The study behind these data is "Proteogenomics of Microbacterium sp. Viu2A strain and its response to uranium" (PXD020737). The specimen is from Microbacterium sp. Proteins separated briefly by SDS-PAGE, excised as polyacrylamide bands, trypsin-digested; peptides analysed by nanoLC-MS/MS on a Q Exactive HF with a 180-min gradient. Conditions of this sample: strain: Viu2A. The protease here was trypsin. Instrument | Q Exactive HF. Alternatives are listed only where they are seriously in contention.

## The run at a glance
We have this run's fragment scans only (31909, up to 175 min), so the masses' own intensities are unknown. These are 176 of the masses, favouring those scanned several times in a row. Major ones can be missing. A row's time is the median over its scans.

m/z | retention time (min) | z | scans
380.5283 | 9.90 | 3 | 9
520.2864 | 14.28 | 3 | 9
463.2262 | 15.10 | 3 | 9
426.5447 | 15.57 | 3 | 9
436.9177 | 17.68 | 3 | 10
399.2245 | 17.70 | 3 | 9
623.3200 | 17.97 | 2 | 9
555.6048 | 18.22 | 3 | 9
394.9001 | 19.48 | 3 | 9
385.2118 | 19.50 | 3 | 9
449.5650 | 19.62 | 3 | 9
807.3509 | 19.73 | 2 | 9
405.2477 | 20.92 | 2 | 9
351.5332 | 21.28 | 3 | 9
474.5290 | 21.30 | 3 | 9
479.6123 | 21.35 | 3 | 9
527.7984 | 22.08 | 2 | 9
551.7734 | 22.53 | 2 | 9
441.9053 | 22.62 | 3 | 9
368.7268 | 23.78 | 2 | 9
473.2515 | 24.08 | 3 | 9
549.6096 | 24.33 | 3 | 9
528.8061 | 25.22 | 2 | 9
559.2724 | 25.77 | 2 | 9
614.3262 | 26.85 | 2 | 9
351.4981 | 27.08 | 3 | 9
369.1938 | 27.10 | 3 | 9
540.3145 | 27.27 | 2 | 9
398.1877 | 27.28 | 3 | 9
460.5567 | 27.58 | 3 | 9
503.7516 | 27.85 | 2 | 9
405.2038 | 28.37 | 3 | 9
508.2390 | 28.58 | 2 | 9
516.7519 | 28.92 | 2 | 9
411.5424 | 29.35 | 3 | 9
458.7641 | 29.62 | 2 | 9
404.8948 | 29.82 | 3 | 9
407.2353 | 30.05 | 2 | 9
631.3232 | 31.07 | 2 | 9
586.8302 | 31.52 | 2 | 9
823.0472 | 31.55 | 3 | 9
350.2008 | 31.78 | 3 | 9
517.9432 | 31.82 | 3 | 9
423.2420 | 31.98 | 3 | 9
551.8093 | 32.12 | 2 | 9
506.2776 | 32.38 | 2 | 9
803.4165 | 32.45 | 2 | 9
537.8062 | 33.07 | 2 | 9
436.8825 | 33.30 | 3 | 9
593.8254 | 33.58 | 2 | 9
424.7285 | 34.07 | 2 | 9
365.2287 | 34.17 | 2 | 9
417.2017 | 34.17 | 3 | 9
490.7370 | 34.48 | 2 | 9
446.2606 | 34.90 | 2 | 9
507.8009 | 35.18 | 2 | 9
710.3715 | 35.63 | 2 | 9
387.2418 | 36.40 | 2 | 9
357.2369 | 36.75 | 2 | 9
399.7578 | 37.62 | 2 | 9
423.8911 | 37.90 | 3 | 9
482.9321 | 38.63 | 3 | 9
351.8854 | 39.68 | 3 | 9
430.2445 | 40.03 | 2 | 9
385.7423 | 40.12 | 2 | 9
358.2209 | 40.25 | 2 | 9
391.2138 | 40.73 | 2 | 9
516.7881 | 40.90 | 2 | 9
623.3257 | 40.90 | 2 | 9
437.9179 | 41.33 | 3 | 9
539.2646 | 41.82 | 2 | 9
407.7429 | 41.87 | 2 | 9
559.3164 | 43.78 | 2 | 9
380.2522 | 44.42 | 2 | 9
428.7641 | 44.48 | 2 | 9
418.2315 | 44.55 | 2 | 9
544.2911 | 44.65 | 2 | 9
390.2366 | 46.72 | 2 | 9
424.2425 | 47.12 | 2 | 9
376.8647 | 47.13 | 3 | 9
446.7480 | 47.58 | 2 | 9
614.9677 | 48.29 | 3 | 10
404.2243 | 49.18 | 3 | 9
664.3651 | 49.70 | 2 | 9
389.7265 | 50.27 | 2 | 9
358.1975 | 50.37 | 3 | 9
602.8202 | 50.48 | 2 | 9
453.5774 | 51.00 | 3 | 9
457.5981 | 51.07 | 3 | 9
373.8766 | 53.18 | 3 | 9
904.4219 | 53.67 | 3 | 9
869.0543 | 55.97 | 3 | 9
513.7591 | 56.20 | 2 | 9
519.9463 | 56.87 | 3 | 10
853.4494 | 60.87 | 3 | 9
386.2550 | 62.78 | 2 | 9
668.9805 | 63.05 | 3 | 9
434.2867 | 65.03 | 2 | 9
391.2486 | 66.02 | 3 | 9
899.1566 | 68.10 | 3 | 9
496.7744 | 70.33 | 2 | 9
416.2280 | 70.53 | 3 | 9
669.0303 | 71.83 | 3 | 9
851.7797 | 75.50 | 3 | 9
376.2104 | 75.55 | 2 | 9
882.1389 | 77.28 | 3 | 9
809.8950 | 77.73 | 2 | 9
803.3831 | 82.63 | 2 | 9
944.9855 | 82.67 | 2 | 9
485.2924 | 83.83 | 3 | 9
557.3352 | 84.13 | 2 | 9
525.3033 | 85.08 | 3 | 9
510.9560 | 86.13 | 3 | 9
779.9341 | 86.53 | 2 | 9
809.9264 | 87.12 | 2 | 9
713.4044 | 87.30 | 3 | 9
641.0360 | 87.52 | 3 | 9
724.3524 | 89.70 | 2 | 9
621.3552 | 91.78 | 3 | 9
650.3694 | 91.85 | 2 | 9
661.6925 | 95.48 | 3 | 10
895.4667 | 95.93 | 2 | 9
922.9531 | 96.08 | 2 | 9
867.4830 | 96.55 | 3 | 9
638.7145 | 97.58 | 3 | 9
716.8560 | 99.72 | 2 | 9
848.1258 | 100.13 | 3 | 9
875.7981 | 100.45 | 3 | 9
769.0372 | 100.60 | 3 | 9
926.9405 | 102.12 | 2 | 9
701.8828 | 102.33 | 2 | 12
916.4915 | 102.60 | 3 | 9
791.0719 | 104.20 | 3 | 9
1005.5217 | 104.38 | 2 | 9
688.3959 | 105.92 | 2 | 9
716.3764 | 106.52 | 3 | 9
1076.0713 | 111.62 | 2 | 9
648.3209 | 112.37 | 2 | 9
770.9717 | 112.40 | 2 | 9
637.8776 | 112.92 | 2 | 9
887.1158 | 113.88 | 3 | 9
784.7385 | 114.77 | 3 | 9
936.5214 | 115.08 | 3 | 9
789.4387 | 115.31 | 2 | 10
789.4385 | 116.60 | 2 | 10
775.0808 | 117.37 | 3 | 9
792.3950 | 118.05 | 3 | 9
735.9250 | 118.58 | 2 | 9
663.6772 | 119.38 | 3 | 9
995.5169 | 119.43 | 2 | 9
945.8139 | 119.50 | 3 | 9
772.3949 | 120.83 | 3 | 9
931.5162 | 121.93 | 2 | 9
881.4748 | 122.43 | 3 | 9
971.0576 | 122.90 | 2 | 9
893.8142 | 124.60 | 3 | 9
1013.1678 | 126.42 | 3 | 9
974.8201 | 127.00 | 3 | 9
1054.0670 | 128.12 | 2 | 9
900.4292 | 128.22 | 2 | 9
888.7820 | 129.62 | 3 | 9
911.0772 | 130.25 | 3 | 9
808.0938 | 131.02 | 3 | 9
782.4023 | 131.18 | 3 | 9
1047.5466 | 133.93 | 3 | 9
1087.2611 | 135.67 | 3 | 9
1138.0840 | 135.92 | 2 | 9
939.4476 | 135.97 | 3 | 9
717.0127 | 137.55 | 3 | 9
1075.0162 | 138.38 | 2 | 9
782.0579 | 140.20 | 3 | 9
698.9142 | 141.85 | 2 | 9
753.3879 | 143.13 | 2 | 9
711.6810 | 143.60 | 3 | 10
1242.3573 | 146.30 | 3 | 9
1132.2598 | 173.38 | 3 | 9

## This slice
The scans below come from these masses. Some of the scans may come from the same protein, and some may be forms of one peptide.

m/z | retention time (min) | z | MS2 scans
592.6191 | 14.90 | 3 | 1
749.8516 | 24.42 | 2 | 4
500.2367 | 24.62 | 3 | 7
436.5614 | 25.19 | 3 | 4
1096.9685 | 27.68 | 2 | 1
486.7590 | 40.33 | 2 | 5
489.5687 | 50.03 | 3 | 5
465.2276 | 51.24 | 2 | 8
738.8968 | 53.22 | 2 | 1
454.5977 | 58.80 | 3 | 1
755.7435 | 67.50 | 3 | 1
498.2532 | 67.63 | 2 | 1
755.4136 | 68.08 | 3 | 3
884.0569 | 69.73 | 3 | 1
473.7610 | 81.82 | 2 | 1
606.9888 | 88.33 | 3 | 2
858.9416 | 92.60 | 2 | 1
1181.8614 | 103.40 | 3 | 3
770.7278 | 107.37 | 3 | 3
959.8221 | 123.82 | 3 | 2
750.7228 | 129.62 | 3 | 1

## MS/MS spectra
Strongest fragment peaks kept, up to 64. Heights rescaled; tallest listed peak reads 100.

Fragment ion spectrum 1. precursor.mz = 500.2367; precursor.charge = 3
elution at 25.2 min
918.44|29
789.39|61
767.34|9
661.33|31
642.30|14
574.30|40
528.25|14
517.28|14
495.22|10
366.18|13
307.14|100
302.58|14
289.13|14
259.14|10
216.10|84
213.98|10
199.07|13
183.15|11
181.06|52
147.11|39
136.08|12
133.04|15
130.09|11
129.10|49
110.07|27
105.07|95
Interpretation: SQLDHEGASGPIC[Carbamidomethyl]K
Confidence: 99%
From: dUTPase (MLI01_19680, A0A4Y4BB40, Microbacterium maritypicum)
Peaks accounted for:
imm H: 110.07
y1-18: 129.10
y1-17: 130.09
imm C(cam): 133.04
y1: 147.11
b2-17: 199.07
b2: 216.10
y4^2: 259.14
y2-18: 289.13
y2: 307.14
internal LDH: 366.18
y4: 517.28
y10^2: 528.25
y5: 574.30
y12^2: 642.30
y6: 661.33
b7: 767.34
y8: 789.39
y9: 918.44

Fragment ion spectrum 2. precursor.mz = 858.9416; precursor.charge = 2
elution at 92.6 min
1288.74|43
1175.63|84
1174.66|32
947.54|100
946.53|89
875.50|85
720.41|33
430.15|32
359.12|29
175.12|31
Interpretation: DADGAIDIAGVSATTLAR
Confidence: 90%
From: Diaminopimelate decarboxylase (lysA, A0A4Y4B7X3, Microbacterium maritypicum)
Peaks accounted for:
y1: 175.12
b4: 359.12
b5: 430.15
y9: 875.50
y10: 946.53
y10 iso1: 947.54
y12: 1174.66

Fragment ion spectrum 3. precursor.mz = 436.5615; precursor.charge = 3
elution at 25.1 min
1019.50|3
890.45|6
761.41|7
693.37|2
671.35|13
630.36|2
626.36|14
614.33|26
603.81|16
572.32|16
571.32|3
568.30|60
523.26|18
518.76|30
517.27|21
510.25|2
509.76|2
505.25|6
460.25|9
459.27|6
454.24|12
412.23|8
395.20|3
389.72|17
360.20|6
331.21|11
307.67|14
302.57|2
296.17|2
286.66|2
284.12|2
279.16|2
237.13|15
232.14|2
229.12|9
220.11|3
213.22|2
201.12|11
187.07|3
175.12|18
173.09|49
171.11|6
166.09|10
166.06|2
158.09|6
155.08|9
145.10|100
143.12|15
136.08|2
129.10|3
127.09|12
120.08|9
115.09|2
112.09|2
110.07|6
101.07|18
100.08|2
Interpretation: TAVEEYRVQGR
Confidence: 99%
From: DNA gyrase subunit A (gyrA, A0ACD4B600, Microbacterium maritypicum)
Peaks accounted for:
imm Q: 101.07
imm R-17: 112.09
imm Y: 136.08
internal AV-28: 143.12
a2: 145.10
b2-18: 155.08
y1-17: 158.09
internal AV: 171.11
b2: 173.09
y1: 175.12
internal VE-28: 201.12
internal VE: 229.12
y2: 232.14
y3: 360.20
y6^2: 389.72
y7^2: 454.24
y4: 459.27
y8-18^2: 509.76
y8-17^2: 510.25
y8^2: 518.76
y9^2: 568.30
y10^2: 603.81
y6-17: 761.41
y7-17: 890.45
y8-17: 1019.50
Probably mixed in: VHASQLGPGEGVR (3+), giving b2 237.13, y3 331.21, b4 395.20, y4 460.25, y5 517.27, b5 523.26, y6 614.33, y7 671.35, b7 693.37

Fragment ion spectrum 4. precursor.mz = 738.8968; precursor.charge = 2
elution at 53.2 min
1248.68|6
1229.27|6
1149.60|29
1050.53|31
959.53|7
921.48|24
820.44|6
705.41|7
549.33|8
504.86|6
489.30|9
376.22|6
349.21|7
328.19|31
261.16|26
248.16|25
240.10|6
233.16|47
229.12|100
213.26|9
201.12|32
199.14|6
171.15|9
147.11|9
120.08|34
Interpretation: VEVVETDGVTVTTK
Confidence: 95%
From: Pyruvate kinase (pyk, A0AAD4A091, Microbacterium maritypicum)
Peaks accounted for:
y1: 147.11
internal VV-28: 171.15
internal VV: 199.14
a2: 201.12
b2: 229.12
y2: 248.16
b3: 328.19
y3: 349.21
y5: 549.33
y7: 705.41
y8: 820.44
y9: 921.48
y10: 1050.53
y11: 1149.60
y12: 1248.68

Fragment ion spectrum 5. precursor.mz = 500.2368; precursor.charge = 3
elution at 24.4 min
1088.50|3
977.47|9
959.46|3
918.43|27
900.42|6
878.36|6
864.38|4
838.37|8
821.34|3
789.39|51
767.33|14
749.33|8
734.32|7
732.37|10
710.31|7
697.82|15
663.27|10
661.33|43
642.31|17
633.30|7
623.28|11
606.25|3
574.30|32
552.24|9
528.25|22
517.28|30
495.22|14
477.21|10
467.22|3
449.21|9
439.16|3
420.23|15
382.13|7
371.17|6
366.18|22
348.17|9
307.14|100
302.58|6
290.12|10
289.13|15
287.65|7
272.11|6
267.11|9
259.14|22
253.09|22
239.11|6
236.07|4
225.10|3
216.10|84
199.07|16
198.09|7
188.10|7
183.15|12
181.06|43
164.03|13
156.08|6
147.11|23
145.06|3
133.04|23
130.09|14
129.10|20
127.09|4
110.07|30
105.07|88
Same precursor as scan 1. Shared peaks include that scan's y4, y4^2, y5, y6, y8, y9, y10^2 and y12^2.
Interpretation: SQLDHEGASGPIC[Carbamidomethyl]K
Confidence: 99%
From: dUTPase (MLI01_19680, A0A4Y4BB40, Microbacterium maritypicum)
Peaks accounted for:
imm H: 110.07
y1-18: 129.10
y1-17: 130.09
imm C(cam): 133.04
internal SG: 145.06
y1: 147.11
a2: 188.10
b2-18: 198.09
b2-17: 199.07
b2: 216.10
internal DH-28: 225.10
internal HE-28: 239.11
internal DH: 253.09
y4^2: 259.14
internal HE: 267.11
y5^2: 287.65
y2-18: 289.13
y2-17: 290.12
y2: 307.14
internal LDH: 366.18
internal PIC[Carbamidomethyl]: 371.17
internal DHE: 382.13
y3: 420.23
internal DHEG: 439.16
internal LDHE: 495.22
y4: 517.28
y10^2: 528.25
y5: 574.30
y12-18^2: 633.30
y12^2: 642.31
y6: 661.33
y13-17^2: 697.82
b6: 710.31
y7: 732.37
b7: 767.33
y8: 789.39
b8-17: 821.34
b8: 838.37
y9-18: 900.42
y9: 918.43

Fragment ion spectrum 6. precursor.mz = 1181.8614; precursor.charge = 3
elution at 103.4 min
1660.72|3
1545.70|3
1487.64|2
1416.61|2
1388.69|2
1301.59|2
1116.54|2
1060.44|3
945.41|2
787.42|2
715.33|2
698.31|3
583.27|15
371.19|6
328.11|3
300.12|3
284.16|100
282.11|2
Interpretation: AALGGDETTEDQLDADNEAEEDTLKTLDPDSPPA
Confidence: 90%
From: Uncharacterized protein (F6W70_01750, A0A4Y4B9H1, Microbacterium maritypicum)
Peaks accounted for:
internal PDS-18: 282.11
y3: 284.16
internal PDS: 300.12
y4: 371.19
y6: 583.27
y7: 698.31
b8: 715.33
b10: 945.41
b11: 1060.44
b13: 1301.59
b14: 1416.61
b15: 1487.64

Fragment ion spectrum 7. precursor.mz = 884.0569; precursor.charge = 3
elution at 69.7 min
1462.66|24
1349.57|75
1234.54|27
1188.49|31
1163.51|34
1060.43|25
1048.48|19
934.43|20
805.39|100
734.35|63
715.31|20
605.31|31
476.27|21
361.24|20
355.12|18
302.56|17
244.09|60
Interpretation: AALGGDETTEDQLDADNEAEEDTLK
Confidence: 99%
From: Uncharacterized protein (F6W70_01750, A0A4Y4B9H1, Microbacterium maritypicum)
Peaks accounted for:
internal DQ: 244.09
y3: 361.24
y4: 476.27
y5: 605.31
b8: 715.31
y6: 734.35
y7: 805.39
y8: 934.43
y9: 1048.48
b11: 1060.43
y10: 1163.51
b12: 1188.49
y11: 1234.54
y12: 1349.57
y13: 1462.66

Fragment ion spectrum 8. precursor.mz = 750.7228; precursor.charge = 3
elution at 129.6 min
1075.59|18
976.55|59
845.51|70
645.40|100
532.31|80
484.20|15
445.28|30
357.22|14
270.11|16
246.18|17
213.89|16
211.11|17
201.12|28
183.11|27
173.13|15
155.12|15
Interpretation: EVGDTTTLADTAVMSIISAQVK
Confidence: 90%
From: Acetyl-coenzyme A synthetase (acsA, A0A4Y4B1X9, Microbacterium maritypicum)
Peaks accounted for:
a2: 201.12
b2-18: 211.11
y2: 246.18
y3-17: 357.22
y4: 445.28
b5-18: 484.20
y5: 532.31
y6: 645.40
y8: 845.51
y9: 976.55

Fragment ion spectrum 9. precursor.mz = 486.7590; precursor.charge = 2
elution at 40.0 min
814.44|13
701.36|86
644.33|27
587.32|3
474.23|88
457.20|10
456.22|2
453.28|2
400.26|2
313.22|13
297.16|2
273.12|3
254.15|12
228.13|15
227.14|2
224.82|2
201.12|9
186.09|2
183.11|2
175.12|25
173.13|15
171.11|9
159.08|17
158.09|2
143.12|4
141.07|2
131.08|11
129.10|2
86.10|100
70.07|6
Interpretation: SALEVNPSR
Confidence: 60%
From: WXG100 family type VII secretion target (NMQ05_02570, A0ACD4B783, Microbacterium maritypicum), if the peptide is right
Peaks accounted for:
imm P: 70.07
imm L/I: 86.10
a2: 131.08
b2-18: 141.07
y1-17: 158.09
b2: 159.08
y1: 175.12
b3-18: 254.15
y4-17: 456.22
y6: 701.36
y7: 814.44

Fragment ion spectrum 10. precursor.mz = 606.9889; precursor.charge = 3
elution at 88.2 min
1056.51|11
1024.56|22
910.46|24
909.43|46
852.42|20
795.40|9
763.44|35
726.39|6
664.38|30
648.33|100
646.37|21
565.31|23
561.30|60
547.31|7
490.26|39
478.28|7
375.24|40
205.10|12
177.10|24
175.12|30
Interpretation: VGAIHSVVFGGFSADSLR
Confidence: 75%
Runners-up: IGAVHSVVFGGFSADSLR [15%]
From: Acetyl-coenzyme A synthetase (acsA, A0A4Y4B1X9, Microbacterium maritypicum), if the peptide is right
Peaks accounted for (first sequence):
y1: 175.12
internal FG-28: 177.10
internal FG: 205.10
y3: 375.24
b5: 478.28
y4: 490.26
y5: 561.30
b6: 565.31
b7-18: 646.37
y6: 648.33
b7: 664.38
b8: 763.44
y7: 795.40
y8: 852.42
y9: 909.43
b11: 1024.56
y10: 1056.51

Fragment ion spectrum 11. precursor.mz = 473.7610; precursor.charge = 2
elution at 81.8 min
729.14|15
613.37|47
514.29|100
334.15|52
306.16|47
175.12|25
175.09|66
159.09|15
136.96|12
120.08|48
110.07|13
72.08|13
Interpretation: FWVPIER
Confidence: 99%
From: DUF262 domain-containing protein (PWF71_07480, A0AAJ5VE26, Microbacterium maritypicum)
Peaks accounted for:
imm V: 72.08
imm F: 120.08
imm W: 159.09
y1: 175.12
a2: 306.16
b2: 334.15
y4: 514.29
y5: 613.37

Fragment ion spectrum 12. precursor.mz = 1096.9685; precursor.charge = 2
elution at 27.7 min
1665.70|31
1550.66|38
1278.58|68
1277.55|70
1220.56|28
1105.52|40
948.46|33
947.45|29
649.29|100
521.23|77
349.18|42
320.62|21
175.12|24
Interpretation: VGGADEDSGQGDGTGGAIQGDSSR
Confidence: 90%
From: Uncharacterized protein (F6W70_01750, A0A4Y4B9H1, Microbacterium maritypicum)
Peaks accounted for:
y1: 175.12
y3: 349.18
y5: 521.23
y6: 649.29
y10: 947.45
y10 iso1: 948.46
y12: 1105.52
y13: 1220.56
y14: 1277.55

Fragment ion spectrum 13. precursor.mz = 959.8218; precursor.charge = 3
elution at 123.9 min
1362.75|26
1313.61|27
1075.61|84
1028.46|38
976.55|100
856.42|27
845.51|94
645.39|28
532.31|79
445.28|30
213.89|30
Against scan 8, the neutral mass is about 627.30 Da heavier. Shared peaks include scan 8's y4, y5, y6, y8 and y9.
Interpretation: DVAEGREVGDTTTLADTAVMSIISAQVK
Confidence: 90%
From: Acetyl-coenzyme A synthetase (acsA, A0A4Y4B1X9, Microbacterium maritypicum)
Peaks accounted for:
y4: 445.28
y5: 532.31
y6: 645.39
y8: 845.51
b8: 856.42
y9: 976.55
b10: 1028.46
y10: 1075.61
b13-18: 1313.61
y13: 1362.75

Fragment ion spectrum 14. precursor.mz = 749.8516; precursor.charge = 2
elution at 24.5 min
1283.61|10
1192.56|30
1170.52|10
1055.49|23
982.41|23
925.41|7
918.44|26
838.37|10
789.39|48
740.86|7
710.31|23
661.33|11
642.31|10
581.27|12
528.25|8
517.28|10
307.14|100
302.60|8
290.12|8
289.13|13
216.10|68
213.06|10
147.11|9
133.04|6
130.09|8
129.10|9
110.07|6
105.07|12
Same neutral mass as scan 5, at another charge and at about the same time. Shared peaks include scan 5's y1, y2, y4, y6, y8, y9, y10^2 and y12^2.
Interpretation: SQLDHEGASGPIC[Carbamidomethyl]K
Confidence: 99%
From: dUTPase (MLI01_19680, A0A4Y4BB40, Microbacterium maritypicum)
Peaks accounted for:
imm H: 110.07
y1-18: 129.10
y1-17: 130.09
imm C(cam): 133.04
y1: 147.11
b2: 216.10
y2-18: 289.13
y2-17: 290.12
y2: 307.14
y4: 517.28
y10^2: 528.25
b5: 581.27
y12^2: 642.31
y6: 661.33
b6: 710.31
precursor-18^2: 740.86
y8: 789.39
b8: 838.37
y9: 918.44
b9: 925.41
b10: 982.41
y10: 1055.49
y11: 1170.52
b12: 1192.56
y12: 1283.61

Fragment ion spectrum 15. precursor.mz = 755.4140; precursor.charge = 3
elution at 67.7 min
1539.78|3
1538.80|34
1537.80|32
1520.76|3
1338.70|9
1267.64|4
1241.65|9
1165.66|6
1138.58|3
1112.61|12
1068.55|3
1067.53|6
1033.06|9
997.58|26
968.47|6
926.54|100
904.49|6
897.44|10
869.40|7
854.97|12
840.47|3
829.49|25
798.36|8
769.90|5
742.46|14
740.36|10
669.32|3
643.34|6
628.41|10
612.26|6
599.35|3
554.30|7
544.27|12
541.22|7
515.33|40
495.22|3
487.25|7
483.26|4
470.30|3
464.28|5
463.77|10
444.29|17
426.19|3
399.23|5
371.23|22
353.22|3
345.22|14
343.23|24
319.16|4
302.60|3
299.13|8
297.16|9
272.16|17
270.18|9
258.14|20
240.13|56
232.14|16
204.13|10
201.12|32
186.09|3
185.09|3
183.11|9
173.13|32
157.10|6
Interpretation: VTGLVEKPAQEDAPSNLAVIGR
Confidence: 99%
From: UTP--glucose-1-phosphate uridylyltransferase (galU, A0AAD3X3Z9, Microbacterium maritypicum)
Peaks accounted for:
internal PS-28: 157.10
a2: 173.13
b2-18: 183.11
internal PS: 185.09
b2: 201.12
y2: 232.14
b3-18: 240.13
b3: 258.14
internal GLV: 270.18
internal TGL: 272.16
internal PAQ: 297.16
internal PSN: 299.13
a4: 343.23
y3: 345.22
b4-18: 353.22
b4: 371.23
internal GLVE: 399.23
y4: 444.29
y9^2: 463.77
b5: 470.30
internal PSNLA: 483.26
y5: 515.33
internal PAQED: 541.22
b6: 599.35
internal PAQEDA: 612.26
y6: 628.41
y7: 742.46
y8: 829.49
y9: 926.54
y10: 997.58
y11: 1112.61
y12: 1241.65
b12: 1267.64
b13: 1338.70
y15-17: 1520.76
y15: 1537.80
y15 iso1: 1538.80
Probably mixed in: ANGSQVTVGVRPEDIVVGPADGK (3+), giving b2 186.09, y2 204.13, y3 319.16, y5 487.25, y6 544.27, y7 643.34

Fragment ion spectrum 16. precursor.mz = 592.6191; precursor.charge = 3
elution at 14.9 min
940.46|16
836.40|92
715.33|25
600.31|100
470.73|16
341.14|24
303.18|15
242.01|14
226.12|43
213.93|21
Interpretation: NTERTPHPQDPAEGAR
Confidence: 90%
From: Uncharacterized protein (F6W70_01750, A0A4Y4B9H1, Microbacterium maritypicum)
Peaks accounted for:
internal PQ: 226.12
y3: 303.18
internal PQD: 341.14
y9^2: 470.73
y6: 600.31
y7: 715.33
b7: 836.40
y9: 940.46

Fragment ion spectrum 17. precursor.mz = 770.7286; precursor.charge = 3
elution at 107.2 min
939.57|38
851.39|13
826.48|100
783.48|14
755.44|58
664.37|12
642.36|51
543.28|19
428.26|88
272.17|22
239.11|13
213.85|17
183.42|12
Interpretation: HTQLQENFGANMLAIVDGVPR
Confidence: 90%
From: DNA gyrase subunit A (gyrA, A0ACD4B600, Microbacterium maritypicum)
Peaks accounted for:
b2: 239.11
y2: 272.17
y4: 428.26
y5: 543.28
y6: 642.36
y7: 755.44
y8: 826.48
b7: 851.39
y9: 939.57

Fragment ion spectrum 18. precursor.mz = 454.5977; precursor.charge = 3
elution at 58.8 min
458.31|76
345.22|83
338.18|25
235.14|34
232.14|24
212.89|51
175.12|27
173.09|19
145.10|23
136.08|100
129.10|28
Interpretation: YVEKDGVLLIGR
Confidence: 90%
From: GCN5 family acetyltransferase (MLI01_18000, A0A4Y4B4Z3, Microbacterium maritypicum)
Peaks accounted for:
imm Y: 136.08
y1: 175.12
y2: 232.14
a2: 235.14
y3: 345.22
y4: 458.31

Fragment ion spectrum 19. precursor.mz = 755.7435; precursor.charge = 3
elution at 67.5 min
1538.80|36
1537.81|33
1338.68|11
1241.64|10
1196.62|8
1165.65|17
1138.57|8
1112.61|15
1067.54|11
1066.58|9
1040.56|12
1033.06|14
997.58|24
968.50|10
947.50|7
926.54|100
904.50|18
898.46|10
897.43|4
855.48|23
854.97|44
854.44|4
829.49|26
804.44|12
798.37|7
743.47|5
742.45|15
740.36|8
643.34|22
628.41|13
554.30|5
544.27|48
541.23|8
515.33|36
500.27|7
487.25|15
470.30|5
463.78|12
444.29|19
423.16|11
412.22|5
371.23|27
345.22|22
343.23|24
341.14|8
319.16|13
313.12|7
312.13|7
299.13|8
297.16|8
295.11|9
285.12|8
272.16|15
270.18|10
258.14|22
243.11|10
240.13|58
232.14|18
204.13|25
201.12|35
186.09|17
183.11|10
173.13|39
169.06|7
Interpretation: VTGLVEKPAQEDAPSNLAVIGR with an M+1 precursor
Confidence: 55%
Runners-up: VTGLVEKPAQ[Deamidated]EDAPSNLAVIGR [30%]
From: UTP--glucose-1-phosphate uridylyltransferase (galU, A0AAD3X3Z9, Microbacterium maritypicum)
Peaks accounted for (first sequence):
a2: 173.13
b2-18: 183.11
b2: 201.12
y2: 232.14
b3-18: 240.13
b3: 258.14
internal GLV: 270.18
internal TGL: 272.16
internal PAQ: 297.16
internal PSN: 299.13
a4: 343.23
y3: 345.22
b4: 371.23
internal PSNL: 412.22
y4: 444.29
y9^2: 463.78
b5: 470.30
y5: 515.33
internal PAQED: 541.23
y6: 628.41
y7: 742.45
y8: 829.49
y9: 926.54
y18^2: 947.50
y10: 997.58
y11: 1112.61
y12: 1241.64
b13: 1338.68
y15: 1537.81

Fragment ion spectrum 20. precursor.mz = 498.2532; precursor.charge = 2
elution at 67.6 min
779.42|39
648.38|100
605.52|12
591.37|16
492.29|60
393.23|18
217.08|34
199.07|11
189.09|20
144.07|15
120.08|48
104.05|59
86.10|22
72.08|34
Interpretation: DTMGVVFAR
Confidence: 99%
From: DNA gyrase subunit A (gyrA, A0ACD4B600, Microbacterium maritypicum)
Peaks accounted for:
imm V: 72.08
imm M: 104.05
imm F: 120.08
a2: 189.09
b2-18: 199.07
b2: 217.08
y3: 393.23
y4: 492.29
y5: 591.37
y6: 648.38
y7: 779.42

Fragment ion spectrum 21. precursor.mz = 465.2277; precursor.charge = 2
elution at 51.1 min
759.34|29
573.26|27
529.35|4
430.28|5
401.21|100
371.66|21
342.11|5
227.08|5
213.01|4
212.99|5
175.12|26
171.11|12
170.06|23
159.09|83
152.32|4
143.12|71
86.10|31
Interpretation: GIWGDPER
Confidence: 99%
From: Acetyl-coenzyme A synthetase (acsA, A0A4Y4B1X9, Microbacterium maritypicum)
Peaks accounted for:
imm L/I: 86.10
a2: 143.12
imm W: 159.09
b2: 171.11
y1: 175.12
y6-17^2: 371.66
y3: 401.21
y5: 573.26
y6: 759.34

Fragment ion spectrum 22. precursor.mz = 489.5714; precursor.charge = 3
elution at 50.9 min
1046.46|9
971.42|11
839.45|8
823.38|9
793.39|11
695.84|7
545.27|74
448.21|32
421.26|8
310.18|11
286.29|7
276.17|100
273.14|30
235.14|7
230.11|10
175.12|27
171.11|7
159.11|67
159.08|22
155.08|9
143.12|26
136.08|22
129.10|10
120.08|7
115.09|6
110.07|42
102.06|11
Interpretation: VALHWEGEPGDTR
Confidence: 99%
From: Acetyl-coenzyme A synthetase (acsA, A0A4Y4B1X9, Microbacterium maritypicum)
Peaks accounted for:
imm E: 102.06
imm H: 110.07
a2: 143.12
internal PG: 155.08
b2: 171.11
y1: 175.12
y5^2: 273.14
y2: 276.17
b4: 421.26
y4: 448.21
y5: 545.27
b7: 793.39

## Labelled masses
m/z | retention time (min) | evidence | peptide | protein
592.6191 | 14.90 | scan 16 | NTERTPHPQDPAEGAR | Uncharacterized protein (A0A4Y4B9H1)
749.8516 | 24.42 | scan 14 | SQLDHEGASGPIC[Carbamidomethyl]K | dUTPase (A0A4Y4BB40)
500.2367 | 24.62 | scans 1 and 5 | SQLDHEGASGPIC[Carbamidomethyl]K | dUTPase (A0A4Y4BB40)
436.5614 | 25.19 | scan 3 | TAVEEYRVQGR | gyrA
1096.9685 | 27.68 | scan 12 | VGGADEDSGQGDGTGGAIQGDSSR | Uncharacterized protein (A0A4Y4B9H1)
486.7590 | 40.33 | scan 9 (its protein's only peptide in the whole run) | SALEVNPSR (uncertain) | WXG100 family type VII secretion target (A0ACD4B783), if the peptide is right (rests on one peptide)
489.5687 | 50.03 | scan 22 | VALHWEGEPGDTR | acsA
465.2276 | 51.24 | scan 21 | GIWGDPER | acsA
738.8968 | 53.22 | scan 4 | VEVVETDGVTVTTK | pyk
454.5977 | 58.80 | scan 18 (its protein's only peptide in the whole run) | YVEKDGVLLIGR | GCN5 family acetyltransferase (A0A4Y4B4Z3) (rests on one peptide)
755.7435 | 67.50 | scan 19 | VTGLVEKPAQEDAPSNLAVIGR with an M+1 precursor (uncertain) | galU
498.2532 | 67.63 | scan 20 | DTMGVVFAR | gyrA
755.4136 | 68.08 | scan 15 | VTGLVEKPAQEDAPSNLAVIGR | galU
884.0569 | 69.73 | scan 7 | AALGGDETTEDQLDADNEAEEDTLK | Uncharacterized protein (A0A4Y4B9H1)
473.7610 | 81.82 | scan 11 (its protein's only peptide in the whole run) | FWVPIER | DUF262 domain-containing protein (A0AAJ5VE26) (rests on one peptide)
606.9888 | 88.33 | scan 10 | VGAIHSVVFGGFSADSLR (uncertain) | acsA, if the peptide is right
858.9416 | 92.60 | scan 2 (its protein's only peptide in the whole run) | DADGAIDIAGVSATTLAR | lysA (rests on one peptide)
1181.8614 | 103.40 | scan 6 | AALGGDETTEDQLDADNEAEEDTLKTLDPDSPPA | Uncharacterized protein (A0A4Y4B9H1)
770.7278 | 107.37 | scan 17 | HTQLQENFGANMLAIVDGVPR | gyrA
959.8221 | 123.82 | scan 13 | DVAEGREVGDTTTLADTAVMSIISAQVK | acsA
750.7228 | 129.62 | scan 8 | EVGDTTTLADTAVMSIISAQVK | acsA

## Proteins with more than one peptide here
- Scans 3, 17 and 20: 3 peptides of DNA gyrase subunit A (gyrA, A0ACD4B600, Microbacterium maritypicum). These scans cover residues 334-354, 737-747 and 799-807 of its 851 residues.
- Scans 6, 7, 12 and 16: 4 peptides of Uncharacterized protein (F6W70_01750, A0A4Y4B9H1, Microbacterium maritypicum). These scans cover residues 4-19, 21-44 and 62-95 of its 95 residues.
- Scans 8, 13, 21 and 22: 4 peptides of Acetyl-coenzyme A synthetase (acsA, A0A4Y4B1X9, Microbacterium maritypicum). These scans cover residues 96-108, 482-489 and 628-655 of its 655 residues. Scan 10 may belong here too.